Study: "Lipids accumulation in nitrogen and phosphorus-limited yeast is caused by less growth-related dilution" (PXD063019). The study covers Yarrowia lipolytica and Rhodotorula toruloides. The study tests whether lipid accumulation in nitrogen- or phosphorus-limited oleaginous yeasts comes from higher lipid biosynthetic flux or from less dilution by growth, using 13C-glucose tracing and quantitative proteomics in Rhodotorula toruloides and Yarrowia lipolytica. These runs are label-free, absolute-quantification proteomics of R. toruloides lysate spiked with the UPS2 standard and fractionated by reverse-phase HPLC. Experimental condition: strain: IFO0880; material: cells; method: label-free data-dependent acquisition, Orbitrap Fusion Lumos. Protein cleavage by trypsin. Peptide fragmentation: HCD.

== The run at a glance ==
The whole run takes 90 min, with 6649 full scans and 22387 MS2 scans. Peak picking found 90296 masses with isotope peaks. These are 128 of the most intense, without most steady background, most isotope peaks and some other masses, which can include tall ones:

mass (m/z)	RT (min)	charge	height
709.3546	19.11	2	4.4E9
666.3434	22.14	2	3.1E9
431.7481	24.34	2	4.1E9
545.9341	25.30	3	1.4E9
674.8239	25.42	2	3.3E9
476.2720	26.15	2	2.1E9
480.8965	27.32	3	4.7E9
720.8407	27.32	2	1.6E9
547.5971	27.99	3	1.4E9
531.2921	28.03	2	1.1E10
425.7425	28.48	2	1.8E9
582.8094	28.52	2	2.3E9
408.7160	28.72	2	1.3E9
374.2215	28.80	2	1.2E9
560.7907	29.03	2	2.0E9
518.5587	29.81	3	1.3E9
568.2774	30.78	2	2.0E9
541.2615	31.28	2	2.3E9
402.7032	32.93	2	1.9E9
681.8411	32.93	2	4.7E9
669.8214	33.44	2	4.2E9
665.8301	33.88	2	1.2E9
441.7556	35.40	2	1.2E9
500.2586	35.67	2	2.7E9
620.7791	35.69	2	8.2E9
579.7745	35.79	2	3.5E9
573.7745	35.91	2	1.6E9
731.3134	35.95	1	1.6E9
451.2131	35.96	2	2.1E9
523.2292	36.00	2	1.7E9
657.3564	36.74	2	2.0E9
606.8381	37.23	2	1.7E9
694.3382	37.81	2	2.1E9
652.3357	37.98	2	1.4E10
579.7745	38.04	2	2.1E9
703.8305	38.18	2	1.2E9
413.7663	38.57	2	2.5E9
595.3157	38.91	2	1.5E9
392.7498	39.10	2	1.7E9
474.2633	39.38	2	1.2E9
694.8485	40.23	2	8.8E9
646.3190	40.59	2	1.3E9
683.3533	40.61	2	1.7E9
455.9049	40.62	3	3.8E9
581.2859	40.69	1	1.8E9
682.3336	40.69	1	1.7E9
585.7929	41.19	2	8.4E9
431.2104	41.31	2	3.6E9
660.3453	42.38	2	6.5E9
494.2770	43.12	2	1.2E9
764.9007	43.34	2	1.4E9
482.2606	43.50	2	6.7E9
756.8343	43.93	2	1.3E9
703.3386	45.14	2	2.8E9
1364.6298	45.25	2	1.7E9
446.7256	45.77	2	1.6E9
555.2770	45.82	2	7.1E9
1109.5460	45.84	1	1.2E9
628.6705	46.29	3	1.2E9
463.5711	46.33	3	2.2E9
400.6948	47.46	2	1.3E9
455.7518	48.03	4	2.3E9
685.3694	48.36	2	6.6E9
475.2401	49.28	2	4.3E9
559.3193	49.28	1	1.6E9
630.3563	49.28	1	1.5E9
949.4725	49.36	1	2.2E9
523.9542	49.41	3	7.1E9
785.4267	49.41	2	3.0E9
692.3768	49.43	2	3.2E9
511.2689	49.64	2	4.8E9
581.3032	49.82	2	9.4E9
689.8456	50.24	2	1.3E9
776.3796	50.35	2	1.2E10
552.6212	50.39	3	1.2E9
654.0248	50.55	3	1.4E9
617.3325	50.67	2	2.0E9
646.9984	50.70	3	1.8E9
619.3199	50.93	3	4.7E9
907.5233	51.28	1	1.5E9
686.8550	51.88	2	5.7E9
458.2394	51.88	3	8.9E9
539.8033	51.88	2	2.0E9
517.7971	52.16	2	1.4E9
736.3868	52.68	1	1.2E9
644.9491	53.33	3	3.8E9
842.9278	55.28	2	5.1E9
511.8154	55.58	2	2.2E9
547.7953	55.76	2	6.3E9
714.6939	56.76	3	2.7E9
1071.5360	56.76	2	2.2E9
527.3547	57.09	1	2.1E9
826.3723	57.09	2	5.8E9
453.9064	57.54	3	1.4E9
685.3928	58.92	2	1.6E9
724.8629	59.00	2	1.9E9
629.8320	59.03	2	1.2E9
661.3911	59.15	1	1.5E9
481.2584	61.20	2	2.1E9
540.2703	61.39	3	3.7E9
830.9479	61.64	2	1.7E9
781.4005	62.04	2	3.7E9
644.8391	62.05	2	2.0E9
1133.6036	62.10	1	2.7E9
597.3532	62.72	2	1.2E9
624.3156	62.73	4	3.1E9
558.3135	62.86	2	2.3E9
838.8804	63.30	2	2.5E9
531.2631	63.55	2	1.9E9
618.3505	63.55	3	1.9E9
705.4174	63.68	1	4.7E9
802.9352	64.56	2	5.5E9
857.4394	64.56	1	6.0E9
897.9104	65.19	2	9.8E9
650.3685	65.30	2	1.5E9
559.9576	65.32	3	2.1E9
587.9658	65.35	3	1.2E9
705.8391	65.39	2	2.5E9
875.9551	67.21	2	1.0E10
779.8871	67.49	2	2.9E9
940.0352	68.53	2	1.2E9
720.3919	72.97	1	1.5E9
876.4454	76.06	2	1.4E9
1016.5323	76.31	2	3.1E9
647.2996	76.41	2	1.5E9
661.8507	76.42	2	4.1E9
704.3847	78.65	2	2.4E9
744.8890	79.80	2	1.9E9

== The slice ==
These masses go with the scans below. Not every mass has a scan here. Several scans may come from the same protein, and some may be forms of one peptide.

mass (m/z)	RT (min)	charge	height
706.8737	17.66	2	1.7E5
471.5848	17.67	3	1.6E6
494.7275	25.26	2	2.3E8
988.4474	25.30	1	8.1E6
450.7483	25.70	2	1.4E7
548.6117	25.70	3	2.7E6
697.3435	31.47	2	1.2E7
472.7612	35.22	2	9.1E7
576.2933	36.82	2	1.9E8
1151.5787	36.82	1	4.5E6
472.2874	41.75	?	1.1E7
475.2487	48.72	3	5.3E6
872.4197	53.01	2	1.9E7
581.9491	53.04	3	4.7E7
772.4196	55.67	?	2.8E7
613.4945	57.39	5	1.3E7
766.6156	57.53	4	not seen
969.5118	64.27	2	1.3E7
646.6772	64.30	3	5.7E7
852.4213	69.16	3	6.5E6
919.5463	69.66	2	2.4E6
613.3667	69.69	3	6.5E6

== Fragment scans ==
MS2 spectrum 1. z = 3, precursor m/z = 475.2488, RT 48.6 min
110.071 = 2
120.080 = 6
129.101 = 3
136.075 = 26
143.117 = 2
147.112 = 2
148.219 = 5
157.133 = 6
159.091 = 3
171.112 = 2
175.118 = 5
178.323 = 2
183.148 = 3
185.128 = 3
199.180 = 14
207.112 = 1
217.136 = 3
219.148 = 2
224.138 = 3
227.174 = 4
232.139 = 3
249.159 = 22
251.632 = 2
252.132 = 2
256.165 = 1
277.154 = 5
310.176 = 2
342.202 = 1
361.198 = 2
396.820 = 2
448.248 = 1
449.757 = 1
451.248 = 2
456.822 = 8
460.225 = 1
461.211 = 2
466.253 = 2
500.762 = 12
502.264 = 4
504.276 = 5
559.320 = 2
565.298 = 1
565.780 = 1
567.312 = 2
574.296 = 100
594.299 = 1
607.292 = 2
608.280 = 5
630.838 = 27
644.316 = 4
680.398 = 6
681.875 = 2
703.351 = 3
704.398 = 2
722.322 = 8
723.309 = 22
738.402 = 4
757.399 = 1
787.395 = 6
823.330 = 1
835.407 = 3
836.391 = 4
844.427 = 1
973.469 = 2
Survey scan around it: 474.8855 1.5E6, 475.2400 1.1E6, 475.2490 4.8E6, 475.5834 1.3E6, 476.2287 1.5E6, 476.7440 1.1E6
Identified fragments: [(175.12, "y1"), (504.28, "y4"), (787.40, "y7"), (500.76, "y9²⁺"), (574.30, "y10²⁺"), (630.84, "y11²⁺"), (277.15, "b2"), (565.78, "y10-NH3²⁺"), (249.16, "a2"), (361.20, "int. FGR"), (120.08, "immonium F"), (136.08, "immonium Y")]
Possible sequences:
  YLFGRPADSLER (confidence 0.99)
Source protein: Trafficking protein particle complex subunit (RHTO0S_10e03334g, A0A061BD90)

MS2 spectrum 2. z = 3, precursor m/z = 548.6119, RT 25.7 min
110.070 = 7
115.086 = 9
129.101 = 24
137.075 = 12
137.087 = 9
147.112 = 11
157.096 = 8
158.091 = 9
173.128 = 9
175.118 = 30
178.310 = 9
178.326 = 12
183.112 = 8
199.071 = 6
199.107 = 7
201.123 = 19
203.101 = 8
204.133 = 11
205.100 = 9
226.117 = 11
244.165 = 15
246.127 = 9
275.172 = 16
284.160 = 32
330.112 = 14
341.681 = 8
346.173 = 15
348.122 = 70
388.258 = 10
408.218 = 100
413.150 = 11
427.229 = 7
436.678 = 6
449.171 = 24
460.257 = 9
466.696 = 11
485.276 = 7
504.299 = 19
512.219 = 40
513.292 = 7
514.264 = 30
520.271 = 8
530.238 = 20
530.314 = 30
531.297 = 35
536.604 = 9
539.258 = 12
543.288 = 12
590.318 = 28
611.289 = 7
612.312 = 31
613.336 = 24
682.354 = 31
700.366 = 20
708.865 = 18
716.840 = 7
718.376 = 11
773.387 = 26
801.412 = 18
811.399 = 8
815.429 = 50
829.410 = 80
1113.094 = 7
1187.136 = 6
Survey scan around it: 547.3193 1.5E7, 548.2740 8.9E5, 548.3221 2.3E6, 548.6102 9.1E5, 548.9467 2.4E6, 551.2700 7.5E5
Identified fragments: [(147.11, "y1"), (244.17, "y2"), (590.32, "y6"), (718.38, "y7"), (815.43, "y8"), (408.22, "y8²⁺"), (514.26, "b4"), (613.34, "b5"), (700.37, "b6"), (829.41, "b7"), (129.10, "y1-H2O"), (682.35, "b6-H2O"), (341.68, "b6-H2O²⁺"), (811.40, "b7-H2O"), (801.41, "a7")]
Possible sequences:
  RIEDVSEPQGSTTPK (confidence 0.99)
Source protein: protein-serine/threonine phosphatase (AAT19DRAFT_10999, A0A2S9ZYL7)

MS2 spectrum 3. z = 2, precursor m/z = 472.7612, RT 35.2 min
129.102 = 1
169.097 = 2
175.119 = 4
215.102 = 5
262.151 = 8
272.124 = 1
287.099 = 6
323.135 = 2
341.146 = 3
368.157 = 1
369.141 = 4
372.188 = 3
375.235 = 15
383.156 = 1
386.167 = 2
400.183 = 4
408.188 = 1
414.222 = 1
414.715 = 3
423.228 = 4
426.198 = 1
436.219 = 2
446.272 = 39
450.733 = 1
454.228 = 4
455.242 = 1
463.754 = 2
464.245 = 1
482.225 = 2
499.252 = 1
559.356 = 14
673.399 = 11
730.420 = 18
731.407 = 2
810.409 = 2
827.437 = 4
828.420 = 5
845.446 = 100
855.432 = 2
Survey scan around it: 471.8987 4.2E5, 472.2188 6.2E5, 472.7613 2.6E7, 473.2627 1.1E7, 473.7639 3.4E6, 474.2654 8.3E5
Identified fragments: [(175.12, "y1"), (262.15, "y2"), (375.24, "y3"), (446.27, "y4"), (559.36, "y5"), (673.40, "y6"), (730.42, "y7"), (845.45, "y8"), (423.23, "y8²⁺"), (215.10, "b2"), (272.12, "b3"), (386.17, "b4"), (499.25, "b5"), (827.44, "y8-H2O"), (828.42, "y8-NH3"), (414.22, "y8-H2O²⁺"), (414.72, "y8-NH3²⁺"), (368.16, "b4-H2O"), (369.14, "b4-NH3"), (482.23, "b5-NH3"), (463.75, "p-H2O²⁺"), (464.25, "p-NH3²⁺"), (287.10, "int. N[Deamidated]GN"), (400.18, "int. N[Deamidated]GNL")]
Possible sequences:
  VN[Deamidated]GNLALSR (confidence 0.99)
Source protein: protein-serine/threonine phosphatase (AAT19DRAFT_10999, A0A2S9ZYL7)

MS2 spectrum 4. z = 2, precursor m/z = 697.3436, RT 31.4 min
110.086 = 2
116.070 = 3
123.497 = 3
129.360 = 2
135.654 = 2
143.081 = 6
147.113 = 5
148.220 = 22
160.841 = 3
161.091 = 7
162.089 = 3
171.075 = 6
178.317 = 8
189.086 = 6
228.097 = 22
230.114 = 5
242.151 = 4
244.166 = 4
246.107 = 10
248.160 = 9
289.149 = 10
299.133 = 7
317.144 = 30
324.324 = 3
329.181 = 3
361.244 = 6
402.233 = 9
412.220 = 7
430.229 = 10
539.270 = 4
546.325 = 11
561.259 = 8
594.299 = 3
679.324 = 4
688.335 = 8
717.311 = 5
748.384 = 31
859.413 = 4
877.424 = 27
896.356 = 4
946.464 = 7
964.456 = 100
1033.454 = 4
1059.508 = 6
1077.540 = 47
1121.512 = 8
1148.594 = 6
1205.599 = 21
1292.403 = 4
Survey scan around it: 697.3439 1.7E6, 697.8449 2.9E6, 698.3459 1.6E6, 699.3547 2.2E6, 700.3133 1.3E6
Identified fragments: [(147.11, "y1"), (248.16, "y2"), (361.24, "y3"), (546.33, "y5"), (748.38, "y7"), (877.42, "y8"), (964.46, "y9"), (1077.54, "y10"), (539.27, "y10²⁺"), (1205.60, "y12"), (189.09, "b2"), (246.11, "b3"), (317.14, "b4"), (430.23, "b5"), (1033.45, "b11"), (859.41, "y8-H2O"), (594.30, "y12-H2O²⁺"), (171.08, "b2-H2O"), (228.10, "b3-H2O"), (299.13, "b4-H2O"), (412.22, "b5-H2O"), (161.09, "a2"), (289.15, "a4"), (402.23, "a5"), (688.34, "p-H2O²⁺"), (230.11, "int. TGA"), (242.15, "int. QL"), (329.18, "int. GALS")]
Possible sequences:
  STGALSESDGQLTK (confidence 0.99)
Source protein: assimilatory sulfite reductase (NADPH) (FGENESH: predicted gene_1.333, A0A0K3C730)

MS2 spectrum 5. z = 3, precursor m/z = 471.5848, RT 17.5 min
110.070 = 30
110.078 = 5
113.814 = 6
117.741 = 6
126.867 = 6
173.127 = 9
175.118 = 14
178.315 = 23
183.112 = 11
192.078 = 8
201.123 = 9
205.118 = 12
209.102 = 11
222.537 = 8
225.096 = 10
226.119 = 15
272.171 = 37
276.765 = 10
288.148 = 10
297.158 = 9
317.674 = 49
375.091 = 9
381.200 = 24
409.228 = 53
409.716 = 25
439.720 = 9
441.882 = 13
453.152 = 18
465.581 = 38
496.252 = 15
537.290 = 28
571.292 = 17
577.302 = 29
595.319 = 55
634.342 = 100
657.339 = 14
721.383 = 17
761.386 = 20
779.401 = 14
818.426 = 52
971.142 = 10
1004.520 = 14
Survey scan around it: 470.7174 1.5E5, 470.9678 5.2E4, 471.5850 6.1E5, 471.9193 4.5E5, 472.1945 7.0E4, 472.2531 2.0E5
Identified fragments: [(175.12, "y1"), (272.17, "y2"), (409.23, "y3"), (205.12, "y3²⁺"), (537.29, "y4"), (634.34, "y5"), (317.67, "y5²⁺"), (721.38, "y6"), (818.43, "y7"), (409.72, "y7²⁺"), (657.34, "y12²⁺"), (201.12, "b2"), (496.25, "b5"), (595.32, "b6"), (779.40, "b8"), (1004.52, "b10"), (571.29, "b11²⁺"), (183.11, "b2-H2O"), (577.30, "b6-H2O"), (761.39, "b8-H2O"), (381.20, "b8-H2O²⁺"), (173.13, "a2"), (465.58, "p-H2O³⁺"), (209.10, "int. AH"), (225.10, "int. HS"), (226.12, "int. PQ"), (110.07, "immonium H")]
Possible sequences:
  VTAHSVPSPQHPR (confidence 0.99)
Source protein: Trafficking protein particle complex subunit (RHTO0S_10e03334g, A0A061BD90)

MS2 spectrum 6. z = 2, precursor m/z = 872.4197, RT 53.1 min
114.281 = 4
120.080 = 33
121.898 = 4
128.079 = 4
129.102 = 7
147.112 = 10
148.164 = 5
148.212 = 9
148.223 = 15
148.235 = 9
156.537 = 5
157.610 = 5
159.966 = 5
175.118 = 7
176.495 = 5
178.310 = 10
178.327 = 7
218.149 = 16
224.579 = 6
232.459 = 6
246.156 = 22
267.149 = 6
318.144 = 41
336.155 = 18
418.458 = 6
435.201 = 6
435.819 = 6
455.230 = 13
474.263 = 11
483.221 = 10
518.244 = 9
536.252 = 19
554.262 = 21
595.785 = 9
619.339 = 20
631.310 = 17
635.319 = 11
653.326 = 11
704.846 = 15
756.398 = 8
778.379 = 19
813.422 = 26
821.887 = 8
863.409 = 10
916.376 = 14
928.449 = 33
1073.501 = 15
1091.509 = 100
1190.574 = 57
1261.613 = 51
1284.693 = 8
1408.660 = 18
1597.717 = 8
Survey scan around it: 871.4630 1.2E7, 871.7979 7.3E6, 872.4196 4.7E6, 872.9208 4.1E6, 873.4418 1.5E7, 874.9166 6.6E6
Identified fragments: [(147.11, "y1"), (218.15, "y2"), (619.34, "y7"), (756.40, "y8"), (813.42, "y9"), (928.45, "y10"), (1091.51, "y11"), (1190.57, "y12"), (595.79, "y12²⁺"), (1261.61, "y13"), (631.31, "y13²⁺"), (1408.66, "y14"), (704.85, "y14²⁺"), (778.38, "y15²⁺"), (821.89, "y16²⁺"), (336.16, "b3"), (483.22, "b4"), (554.26, "b5"), (653.33, "b6"), (1597.72, "b16"), (129.10, "y1-H2O"), (1073.50, "y11-H2O"), (318.14, "b3-H2O"), (536.25, "b5-H2O"), (635.32, "b6-H2O"), (455.23, "a4"), (863.41, "p-H2O²⁺"), (120.08, "immonium F")]
Possible sequences:
  TSFFAVYDGHGGSTVAK (confidence 0.99)
Source protein: protein-serine/threonine phosphatase (AAT19DRAFT_10999, A0A2S9ZYL7)

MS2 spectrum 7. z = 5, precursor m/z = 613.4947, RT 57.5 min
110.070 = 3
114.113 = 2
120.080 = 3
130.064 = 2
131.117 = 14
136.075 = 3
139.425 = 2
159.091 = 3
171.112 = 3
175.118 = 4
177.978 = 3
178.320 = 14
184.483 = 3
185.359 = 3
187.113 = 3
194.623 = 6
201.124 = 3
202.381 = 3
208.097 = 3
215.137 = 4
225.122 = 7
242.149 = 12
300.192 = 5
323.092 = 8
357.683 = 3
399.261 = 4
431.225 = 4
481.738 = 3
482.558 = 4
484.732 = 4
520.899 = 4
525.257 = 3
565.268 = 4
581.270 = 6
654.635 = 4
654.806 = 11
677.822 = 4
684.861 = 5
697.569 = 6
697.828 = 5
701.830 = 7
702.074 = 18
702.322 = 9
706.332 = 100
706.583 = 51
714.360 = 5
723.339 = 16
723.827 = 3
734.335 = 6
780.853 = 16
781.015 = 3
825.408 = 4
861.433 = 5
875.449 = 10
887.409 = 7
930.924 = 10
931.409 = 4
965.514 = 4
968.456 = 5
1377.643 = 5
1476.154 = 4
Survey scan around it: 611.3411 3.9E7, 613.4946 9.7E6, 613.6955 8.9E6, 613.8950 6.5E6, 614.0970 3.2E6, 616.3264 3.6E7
Identified fragments: [(175.12, "y1"), (194.62, "y3²⁺"), (581.27, "y10²⁺"), (654.81, "y11²⁺"), (723.34, "y12²⁺"), (482.56, "y12³⁺"), (780.85, "y13²⁺"), (520.90, "y13³⁺"), (887.41, "y15²⁺"), (930.92, "y16²⁺"), (654.64, "y17³⁺"), (565.27, "y24⁵⁺"), (242.15, "b2"), (225.12, "b2-NH3"), (714.36, "int. PARPYE"), (110.07, "immonium H"), (120.08, "immonium F"), (136.08, "immonium Y"), (159.09, "immonium W")]
Possible sequences:
  LQPARPYEFTSNVDHFGWQTGEDGRR (confidence 0.90)
Source protein: assimilatory sulfite reductase (NADPH) (FGENESH: predicted gene_1.333, A0A0K3C730)

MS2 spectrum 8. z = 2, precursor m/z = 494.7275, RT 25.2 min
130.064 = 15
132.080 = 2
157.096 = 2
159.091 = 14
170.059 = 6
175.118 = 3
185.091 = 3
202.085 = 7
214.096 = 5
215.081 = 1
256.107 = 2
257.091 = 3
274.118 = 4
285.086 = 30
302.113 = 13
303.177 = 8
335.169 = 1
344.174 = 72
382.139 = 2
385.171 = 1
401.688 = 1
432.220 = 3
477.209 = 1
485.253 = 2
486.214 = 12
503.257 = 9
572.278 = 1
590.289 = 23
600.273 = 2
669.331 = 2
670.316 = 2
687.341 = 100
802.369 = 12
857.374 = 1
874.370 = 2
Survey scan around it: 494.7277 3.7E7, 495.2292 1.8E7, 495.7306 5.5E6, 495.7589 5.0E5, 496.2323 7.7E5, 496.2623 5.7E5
Identified fragments: [(175.12, "y1"), (303.18, "y2"), (432.22, "y3"), (503.26, "y4"), (590.29, "y5"), (687.34, "y6"), (344.17, "y6²⁺"), (802.37, "y7"), (401.69, "y7²⁺"), (302.11, "b2"), (572.28, "y5-H2O"), (669.33, "y6-H2O"), (670.32, "y6-NH3"), (335.17, "y6-H2O²⁺"), (274.12, "a2"), (486.21, "p-NH3²⁺"), (157.10, "int. PS-CO"), (185.09, "int. PS"), (385.17, "int. PSAE"), (159.09, "immonium W")]
Possible sequences:
  WDPSAEQR (confidence 0.99)
Source protein: assimilatory sulfite reductase (NADPH) (FGENESH: predicted gene_1.333, A0A0K3C730)

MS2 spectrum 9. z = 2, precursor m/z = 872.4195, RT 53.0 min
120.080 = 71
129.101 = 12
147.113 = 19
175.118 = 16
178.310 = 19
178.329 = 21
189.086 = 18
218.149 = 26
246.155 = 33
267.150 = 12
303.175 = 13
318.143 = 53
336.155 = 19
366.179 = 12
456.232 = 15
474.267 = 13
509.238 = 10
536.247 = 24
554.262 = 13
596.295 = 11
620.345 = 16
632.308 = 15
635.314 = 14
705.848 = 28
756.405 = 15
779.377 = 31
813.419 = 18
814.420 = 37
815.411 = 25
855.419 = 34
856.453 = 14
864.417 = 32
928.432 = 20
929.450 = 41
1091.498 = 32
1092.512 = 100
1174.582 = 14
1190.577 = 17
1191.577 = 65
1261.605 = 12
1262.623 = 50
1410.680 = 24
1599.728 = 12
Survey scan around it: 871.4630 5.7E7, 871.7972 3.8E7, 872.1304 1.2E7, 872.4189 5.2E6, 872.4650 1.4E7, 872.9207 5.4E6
The same precursor as scan 6 and at about the same time. Shared peaks include scan 6's y1, y2, y8, y9, y10, y11, y12 and y13.
Identified fragments: [(147.11, "y1"), (218.15, "y2"), (756.41, "y8"), (813.42, "y9"), (928.43, "y10"), (1091.50, "y11"), (1190.58, "y12"), (1261.61, "y13"), (189.09, "b2"), (336.16, "b3"), (554.26, "b5"), (129.10, "y1-H2O"), (318.14, "b3-H2O"), (536.25, "b5-H2O"), (635.31, "b6-H2O"), (366.18, "int. FFA"), (120.08, "immonium F")]
Possible sequences:
  TSFFAVYDGHGGSTVAK (confidence 0.99)
Source protein: protein-serine/threonine phosphatase (AAT19DRAFT_10999, A0A2S9ZYL7)

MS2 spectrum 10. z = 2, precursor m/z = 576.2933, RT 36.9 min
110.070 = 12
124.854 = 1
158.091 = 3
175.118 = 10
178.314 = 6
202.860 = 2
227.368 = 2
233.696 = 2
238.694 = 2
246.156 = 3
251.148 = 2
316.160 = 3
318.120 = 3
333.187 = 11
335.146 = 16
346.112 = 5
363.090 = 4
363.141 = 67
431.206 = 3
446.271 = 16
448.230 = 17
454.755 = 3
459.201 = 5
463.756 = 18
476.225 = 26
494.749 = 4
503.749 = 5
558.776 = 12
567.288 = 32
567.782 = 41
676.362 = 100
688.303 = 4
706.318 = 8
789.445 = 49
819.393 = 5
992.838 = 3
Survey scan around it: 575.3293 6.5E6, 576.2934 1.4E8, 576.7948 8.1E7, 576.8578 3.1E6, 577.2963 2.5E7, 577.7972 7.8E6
Identified fragments: [(175.12, "y1"), (246.16, "y2"), (333.19, "y3"), (446.27, "y4"), (676.36, "y6"), (789.45, "y7"), (463.76, "y8²⁺"), (363.14, "b3"), (476.23, "b4"), (706.32, "b6"), (819.39, "b7"), (158.09, "y1-NH3"), (316.16, "y3-NH3"), (454.76, "y8-H2O²⁺"), (346.11, "b3-NH3"), (459.20, "b4-NH3"), (688.30, "b6-H2O"), (335.15, "a3"), (448.23, "a4"), (567.29, "p-H2O²⁺"), (567.78, "p-NH3²⁺"), (251.15, "int. HL"), (110.07, "immonium H")]
Possible sequences:
  [Gln->pyro-Glu]-QNHLTELSAR (confidence 0.99)
Source protein: assimilatory sulfite reductase (NADPH) (FGENESH: predicted gene_1.333, A0A0K3C730)

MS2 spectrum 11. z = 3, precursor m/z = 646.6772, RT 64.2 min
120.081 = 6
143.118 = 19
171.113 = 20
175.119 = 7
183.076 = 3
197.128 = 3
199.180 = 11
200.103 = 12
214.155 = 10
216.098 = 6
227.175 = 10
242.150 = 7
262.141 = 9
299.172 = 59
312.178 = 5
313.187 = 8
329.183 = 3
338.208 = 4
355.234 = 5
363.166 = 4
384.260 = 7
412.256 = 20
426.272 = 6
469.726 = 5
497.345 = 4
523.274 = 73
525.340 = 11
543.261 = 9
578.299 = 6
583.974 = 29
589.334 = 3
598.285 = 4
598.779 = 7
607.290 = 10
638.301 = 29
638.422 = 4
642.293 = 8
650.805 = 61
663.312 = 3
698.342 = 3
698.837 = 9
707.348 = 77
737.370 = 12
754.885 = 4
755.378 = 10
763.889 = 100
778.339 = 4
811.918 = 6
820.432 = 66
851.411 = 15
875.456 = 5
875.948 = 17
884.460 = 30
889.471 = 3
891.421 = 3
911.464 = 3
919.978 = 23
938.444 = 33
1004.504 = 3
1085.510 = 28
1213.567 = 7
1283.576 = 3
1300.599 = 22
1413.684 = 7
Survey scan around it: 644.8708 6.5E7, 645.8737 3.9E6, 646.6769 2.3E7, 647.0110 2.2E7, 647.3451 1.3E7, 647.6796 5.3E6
Identified fragments: [(175.12, "y1"), (312.18, "y2"), (523.27, "y4"), (262.14, "y4²⁺"), (638.30, "y5"), (737.37, "y6"), (851.41, "y7"), (938.44, "y8"), (469.73, "y8²⁺"), (1085.51, "y9"), (543.26, "y9²⁺"), (1213.57, "y10"), (607.29, "y10²⁺"), (1300.60, "y11"), (650.81, "y11²⁺"), (1413.68, "y12"), (707.35, "y12²⁺"), (763.89, "y13²⁺"), (820.43, "y14²⁺"), (884.46, "y15²⁺"), (919.98, "y16²⁺"), (171.11, "b2"), (299.17, "b3"), (412.26, "b4"), (525.34, "b5"), (638.42, "b6"), (598.29, "y10-H2O²⁺"), (598.78, "y10-NH3²⁺"), (1283.58, "y11-NH3"), (642.29, "y11-NH3²⁺"), (698.34, "y12-H2O²⁺"), (698.84, "y12-NH3²⁺"), (754.89, "y13-H2O²⁺"), (755.38, "y13-NH3²⁺"), (811.92, "y14-NH3²⁺"), (875.46, "y15-H2O²⁺"), (875.95, "y15-NH3²⁺"), (911.46, "y16-NH3²⁺"), (143.12, "a2"), (384.26, "a4"), (497.35, "a5"), (199.18, "int. II-CO"), (200.10, "int. AQ"), (214.16, "int. QI-CO"), (216.10, "int. SQ"), (227.18, "int. II"), (242.15, "int. QI"), (313.19, "int. AQI"), (329.18, "int. ISQ"), (355.23, "int. QII"), (363.17, "int. SQF"), (426.27, "int. AQII"), (120.08, "immonium F")]
Possible sequences:
  VAQIIISQFSNVDPNHR (confidence 0.99)
Source protein: Epiglycanin (FGENESH: predicted gene_6.172, A0A0K3CCC8)

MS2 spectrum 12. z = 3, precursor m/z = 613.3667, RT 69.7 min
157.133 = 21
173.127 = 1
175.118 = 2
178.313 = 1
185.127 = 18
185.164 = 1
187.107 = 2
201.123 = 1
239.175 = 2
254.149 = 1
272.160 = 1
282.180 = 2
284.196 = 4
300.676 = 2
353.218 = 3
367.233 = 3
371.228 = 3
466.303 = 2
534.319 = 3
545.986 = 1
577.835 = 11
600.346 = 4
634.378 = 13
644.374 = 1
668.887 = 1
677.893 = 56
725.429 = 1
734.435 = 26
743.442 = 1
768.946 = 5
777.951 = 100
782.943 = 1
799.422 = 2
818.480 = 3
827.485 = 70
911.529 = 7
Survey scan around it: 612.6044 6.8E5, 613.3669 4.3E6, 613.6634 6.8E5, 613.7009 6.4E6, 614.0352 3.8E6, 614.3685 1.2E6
Identified fragments: [(175.12, "y1"), (600.35, "y5"), (300.68, "y5²⁺"), (911.53, "y8"), (534.32, "y9²⁺"), (577.84, "y10²⁺"), (634.38, "y11²⁺"), (677.89, "y12²⁺"), (734.44, "y13²⁺"), (777.95, "y14²⁺"), (827.49, "y15²⁺"), (185.13, "b2"), (284.20, "b3"), (371.23, "b4"), (668.89, "y12-H2O²⁺"), (725.43, "y13-H2O²⁺"), (768.95, "y14-H2O²⁺"), (818.48, "y15-H2O²⁺"), (353.22, "b4-H2O"), (466.30, "b5-H2O"), (157.13, "a2"), (173.13, "int. SL-CO"), (187.11, "int. VS"), (201.12, "int. SL")]
Possible sequences:
  ALVSLSLSRPLTPSQLR (confidence 0.99)
Source protein: assimilatory sulfite reductase (NADPH) (FGENESH: predicted gene_1.333, A0A0K3C730)

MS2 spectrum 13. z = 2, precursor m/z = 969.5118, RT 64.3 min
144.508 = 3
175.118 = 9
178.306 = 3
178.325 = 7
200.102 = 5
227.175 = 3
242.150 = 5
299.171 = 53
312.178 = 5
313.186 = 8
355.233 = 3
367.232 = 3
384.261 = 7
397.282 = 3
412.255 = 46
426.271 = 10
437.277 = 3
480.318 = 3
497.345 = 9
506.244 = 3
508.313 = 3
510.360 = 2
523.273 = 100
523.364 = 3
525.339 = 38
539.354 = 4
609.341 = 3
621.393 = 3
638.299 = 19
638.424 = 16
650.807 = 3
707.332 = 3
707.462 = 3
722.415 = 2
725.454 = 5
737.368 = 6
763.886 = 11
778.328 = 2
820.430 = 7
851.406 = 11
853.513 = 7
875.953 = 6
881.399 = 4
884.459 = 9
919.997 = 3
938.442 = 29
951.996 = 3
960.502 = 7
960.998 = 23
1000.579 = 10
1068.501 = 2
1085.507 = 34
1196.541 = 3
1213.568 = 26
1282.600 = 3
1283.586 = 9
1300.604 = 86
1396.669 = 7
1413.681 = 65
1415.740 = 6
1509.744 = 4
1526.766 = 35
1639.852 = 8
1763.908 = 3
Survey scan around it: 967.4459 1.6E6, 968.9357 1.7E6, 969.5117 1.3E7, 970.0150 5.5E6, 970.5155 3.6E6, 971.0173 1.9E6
The same neutral mass as scan 11, at another charge and at about the same time. Recurring here: scan 11's y9, y10, y11, y11²⁺, y12, y13²⁺, y14²⁺ and y15²⁺.
Identified fragments: [(175.12, "y1"), (312.18, "y2"), (523.27, "y4"), (638.30, "y5"), (737.37, "y6"), (851.41, "y7"), (938.44, "y8"), (1085.51, "y9"), (1213.57, "y10"), (1300.60, "y11"), (650.81, "y11²⁺"), (1413.68, "y12"), (1526.77, "y13"), (763.89, "y13²⁺"), (1639.85, "y14"), (820.43, "y14²⁺"), (884.46, "y15²⁺"), (299.17, "b3"), (412.26, "b4"), (525.34, "b5"), (638.42, "b6"), (725.45, "b7"), (853.51, "b8"), (1000.58, "b9"), (1415.74, "b13"), (1763.91, "b16"), (506.24, "y4-NH3"), (1196.54, "y10-NH3"), (1282.60, "y11-H2O"), (1283.59, "y11-NH3"), (1396.67, "y12-NH3"), (1509.74, "y13-NH3"), (875.95, "y15-NH3²⁺"), (508.31, "b5-NH3"), (621.39, "b6-NH3"), (384.26, "a4"), (497.35, "a5"), (960.50, "p-H2O²⁺"), (961.00, "p-NH3²⁺"), (200.10, "int. AQ"), (227.18, "int. II"), (242.15, "int. QI"), (313.19, "int. AQI"), (355.23, "int. QII"), (426.27, "int. AQII")]
Possible sequences:
  VAQIIISQFSNVDPNHR (confidence 0.99)
Source protein: Epiglycanin (FGENESH: predicted gene_6.172, A0A0K3CCC8)

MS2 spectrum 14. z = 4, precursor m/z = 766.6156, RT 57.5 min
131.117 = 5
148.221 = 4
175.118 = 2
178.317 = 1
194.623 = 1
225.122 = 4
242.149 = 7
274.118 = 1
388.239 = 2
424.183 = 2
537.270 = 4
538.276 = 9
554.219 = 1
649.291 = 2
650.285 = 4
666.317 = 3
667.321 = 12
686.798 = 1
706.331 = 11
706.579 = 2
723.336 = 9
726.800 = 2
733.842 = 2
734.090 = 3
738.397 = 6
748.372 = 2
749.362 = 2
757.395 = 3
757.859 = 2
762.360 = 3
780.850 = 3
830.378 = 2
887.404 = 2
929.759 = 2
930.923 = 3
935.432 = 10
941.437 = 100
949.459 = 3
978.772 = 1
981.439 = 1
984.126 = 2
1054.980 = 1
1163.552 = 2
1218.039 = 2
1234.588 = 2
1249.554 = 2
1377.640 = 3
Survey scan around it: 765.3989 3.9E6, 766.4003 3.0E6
The same neutral mass as scan 7, at another charge and at about the same time. Shared peaks include that scan's b2, y1, y3²⁺, y12²⁺, y13²⁺, y15²⁺ and y16²⁺.
Identified fragments: [(175.12, "y1"), (388.24, "y3"), (194.62, "y3²⁺"), (723.34, "y12²⁺"), (780.85, "y13²⁺"), (830.38, "y14²⁺"), (887.40, "y15²⁺"), (930.92, "y16²⁺"), (981.44, "y17²⁺"), (1054.98, "y18²⁺"), (1249.55, "y21²⁺"), (941.44, "y24³⁺"), (706.33, "y24⁴⁺"), (984.13, "y25³⁺"), (242.15, "b2"), (225.12, "b2-NH3"), (762.36, "p-NH3⁴⁺"), (706.58, "y24⁴⁺ M+1")]
Possible sequences:
  LQPARPYEFTSNVDHFGWQTGEDGRR (confidence 0.90)
Source protein: assimilatory sulfite reductase (NADPH) (FGENESH: predicted gene_1.333, A0A0K3C730)

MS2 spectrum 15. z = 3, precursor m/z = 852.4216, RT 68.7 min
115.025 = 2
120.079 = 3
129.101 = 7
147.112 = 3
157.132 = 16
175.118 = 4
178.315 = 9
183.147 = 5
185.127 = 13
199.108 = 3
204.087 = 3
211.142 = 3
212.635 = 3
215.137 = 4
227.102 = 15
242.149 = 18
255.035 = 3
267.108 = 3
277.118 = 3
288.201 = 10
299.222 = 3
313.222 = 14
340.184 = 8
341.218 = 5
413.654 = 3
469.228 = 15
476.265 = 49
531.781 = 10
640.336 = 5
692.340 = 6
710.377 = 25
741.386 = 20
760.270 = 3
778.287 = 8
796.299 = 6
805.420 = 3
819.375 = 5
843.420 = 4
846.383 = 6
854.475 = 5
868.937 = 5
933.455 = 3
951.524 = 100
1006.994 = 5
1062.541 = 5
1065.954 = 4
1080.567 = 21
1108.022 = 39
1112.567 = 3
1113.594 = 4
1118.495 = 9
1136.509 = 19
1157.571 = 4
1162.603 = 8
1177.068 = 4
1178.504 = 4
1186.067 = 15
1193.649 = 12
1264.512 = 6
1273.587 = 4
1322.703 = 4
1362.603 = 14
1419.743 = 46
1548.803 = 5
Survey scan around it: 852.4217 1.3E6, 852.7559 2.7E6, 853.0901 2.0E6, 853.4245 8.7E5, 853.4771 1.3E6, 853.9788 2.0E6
Identified fragments: [(147.11, "y1"), (640.34, "y5"), (741.39, "y6"), (854.48, "y7"), (951.52, "y8"), (476.27, "y8²⁺"), (1080.57, "y9"), (1193.65, "y10"), (1322.70, "y11"), (1419.74, "y12"), (710.38, "y12²⁺"), (868.94, "y15²⁺"), (933.46, "y16²⁺"), (1006.99, "y17²⁺"), (1108.02, "y19²⁺"), (1186.07, "y21²⁺"), (185.13, "b2"), (242.15, "b3"), (341.22, "b4"), (1136.51, "b11"), (1362.60, "b13"), (129.10, "y1-H2O"), (531.78, "y9-H2O²⁺"), (1177.07, "y21-H2O²⁺"), (1118.50, "b11-H2O"), (157.13, "a2"), (313.22, "a4"), (183.15, "int. PI-CO"), (199.11, "int. EP-CO"), (211.14, "int. PI"), (215.14, "int. IT"), (227.10, "int. EP"), (267.11, "int. EH"), (277.12, "int. FE"), (340.18, "int. PEL"), (469.23, "int. EPEL"), (120.08, "immonium F")]
Possible sequences:
  ALGVDSFESTEPELEPITNEHIK (confidence 0.99)
Source protein: assimilatory sulfite reductase (NADPH) (FGENESH: predicted gene_1.333, A0A0K3C730)

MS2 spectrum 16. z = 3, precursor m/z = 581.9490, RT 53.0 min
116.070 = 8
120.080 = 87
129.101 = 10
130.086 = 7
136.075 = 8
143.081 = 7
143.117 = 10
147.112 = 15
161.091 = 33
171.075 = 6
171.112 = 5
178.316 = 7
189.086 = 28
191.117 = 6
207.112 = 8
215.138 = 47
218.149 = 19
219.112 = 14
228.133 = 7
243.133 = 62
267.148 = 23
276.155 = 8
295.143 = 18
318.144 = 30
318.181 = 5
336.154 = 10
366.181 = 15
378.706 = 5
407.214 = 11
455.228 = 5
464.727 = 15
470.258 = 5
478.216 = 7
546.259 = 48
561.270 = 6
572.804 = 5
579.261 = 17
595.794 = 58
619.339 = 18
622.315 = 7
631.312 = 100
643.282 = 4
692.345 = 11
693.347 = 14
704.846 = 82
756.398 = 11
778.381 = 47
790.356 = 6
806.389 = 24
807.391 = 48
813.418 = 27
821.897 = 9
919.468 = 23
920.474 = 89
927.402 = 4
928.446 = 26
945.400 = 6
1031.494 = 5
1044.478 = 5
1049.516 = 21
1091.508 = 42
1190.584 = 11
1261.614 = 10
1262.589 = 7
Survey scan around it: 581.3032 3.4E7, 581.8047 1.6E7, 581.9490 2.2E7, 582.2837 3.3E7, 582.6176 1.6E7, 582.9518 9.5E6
The same neutral mass as scan 6, at another charge and at about the same time. Shared peaks include that scan's y11, y12, y12²⁺, y13, y13²⁺, y14²⁺, y15²⁺ and y16²⁺.
Identified fragments: [(147.11, "y1"), (218.15, "y2"), (619.34, "y7"), (756.40, "y8"), (378.71, "y8²⁺"), (813.42, "y9"), (407.21, "y9²⁺"), (928.45, "y10"), (464.73, "y10²⁺"), (1091.51, "y11"), (546.26, "y11²⁺"), (1190.58, "y12"), (595.79, "y12²⁺"), (1261.61, "y13"), (631.31, "y13²⁺"), (704.85, "y14²⁺"), (778.38, "y15²⁺"), (821.90, "y16²⁺"), (189.09, "b2"), (336.15, "b3"), (129.10, "y1-H2O"), (130.09, "y1-NH3"), (171.08, "b2-H2O"), (318.14, "b3-H2O"), (790.36, "b16-H2O²⁺"), (161.09, "a2"), (143.12, "int. AV-CO"), (171.11, "int. AV"), (191.12, "int. FA-CO"), (219.11, "int. FA"), (267.15, "int. FF-CO"), (295.14, "int. FF"), (318.18, "int. FAV"), (366.18, "int. FFA"), (120.08, "immonium F"), (136.08, "immonium Y")]
Possible sequences:
  TSFFAVYDGHGGSTVAK (confidence 0.99)
Source protein: protein-serine/threonine phosphatase (AAT19DRAFT_10999, A0A2S9ZYL7)
Probable second peptide in the scan: LEINLTSDEK, charge 2, m/z 581.30; its peaks: b2 243.13, y2 276.16, b4 470.26, y4 478.22, y5 579.26, y6 692.35, y7 806.39, y8 919.47

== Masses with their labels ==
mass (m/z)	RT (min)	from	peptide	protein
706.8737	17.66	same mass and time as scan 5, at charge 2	VTAHSVPSPQHPR	Trafficking protein particle complex subunit (A0A061BD90)
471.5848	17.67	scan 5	VTAHSVPSPQHPR	Trafficking protein particle complex subunit (A0A061BD90)
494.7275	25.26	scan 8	WDPSAEQR	assimilatory sulfite reductase (NADPH) (A0A0K3C730)
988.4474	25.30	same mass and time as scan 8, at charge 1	WDPSAEQR	assimilatory sulfite reductase (NADPH) (A0A0K3C730)
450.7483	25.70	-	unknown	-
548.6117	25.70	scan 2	RIEDVSEPQGSTTPK	protein-serine/threonine phosphatase (A0A2S9ZYL7)
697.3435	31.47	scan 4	STGALSESDGQLTK	assimilatory sulfite reductase (NADPH) (A0A0K3C730)
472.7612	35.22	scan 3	VN[Deamidated]GNLALSR	protein-serine/threonine phosphatase (A0A2S9ZYL7)
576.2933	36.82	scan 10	[Gln->pyro-Glu]-QNHLTELSAR	assimilatory sulfite reductase (NADPH) (A0A0K3C730)
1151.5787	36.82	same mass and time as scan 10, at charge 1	[Gln->pyro-Glu]-QNHLTELSAR	assimilatory sulfite reductase (NADPH) (A0A0K3C730)
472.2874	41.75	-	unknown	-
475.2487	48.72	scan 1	YLFGRPADSLER	Trafficking protein particle complex subunit (A0A061BD90)
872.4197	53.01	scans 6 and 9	TSFFAVYDGHGGSTVAK	protein-serine/threonine phosphatase (A0A2S9ZYL7)
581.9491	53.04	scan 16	TSFFAVYDGHGGSTVAK	protein-serine/threonine phosphatase (A0A2S9ZYL7)
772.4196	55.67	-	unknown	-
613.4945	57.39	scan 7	LQPARPYEFTSNVDHFGWQTGEDGRR	assimilatory sulfite reductase (NADPH) (A0A0K3C730)
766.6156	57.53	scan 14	LQPARPYEFTSNVDHFGWQTGEDGRR	assimilatory sulfite reductase (NADPH) (A0A0K3C730)
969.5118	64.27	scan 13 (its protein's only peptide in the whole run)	VAQIIISQFSNVDPNHR	Epiglycanin (A0A0K3CCC8) (rests on one peptide)
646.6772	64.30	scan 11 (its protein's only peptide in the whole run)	VAQIIISQFSNVDPNHR	Epiglycanin (A0A0K3CCC8) (rests on one peptide)
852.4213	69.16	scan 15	ALGVDSFESTEPELEPITNEHIK	assimilatory sulfite reductase (NADPH) (A0A0K3C730)
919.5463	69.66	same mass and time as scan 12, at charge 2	ALVSLSLSRPLTPSQLR	assimilatory sulfite reductase (NADPH) (A0A0K3C730)
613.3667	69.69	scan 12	ALVSLSLSRPLTPSQLR	assimilatory sulfite reductase (NADPH) (A0A0K3C730)

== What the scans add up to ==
- Scans 1 and 5: 2 peptides of Trafficking protein particle complex subunit (RHTO0S_10e03334g, A0A061BD90). These scans cover residues 154-165 and 218-230 of its 253 residues.
- Scans 2, 3, 6, 9 and 16: 3 peptides of protein-serine/threonine phosphatase (AAT19DRAFT_10999, A0A2S9ZYL7). These scans cover residues 90-106, 216-224 and 471-485 of its 498 residues.
- Scans 4, 7, 8, 10, 12, 14 and 15: 6 peptides of assimilatory sulfite reductase (NADPH) (FGENESH: predicted gene_1.333, A0A0K3C730). These scans cover residues 415-431, 765-772, 795-804, 995-1017, 1035-1048 and 1329-1354 of its 1573 residues.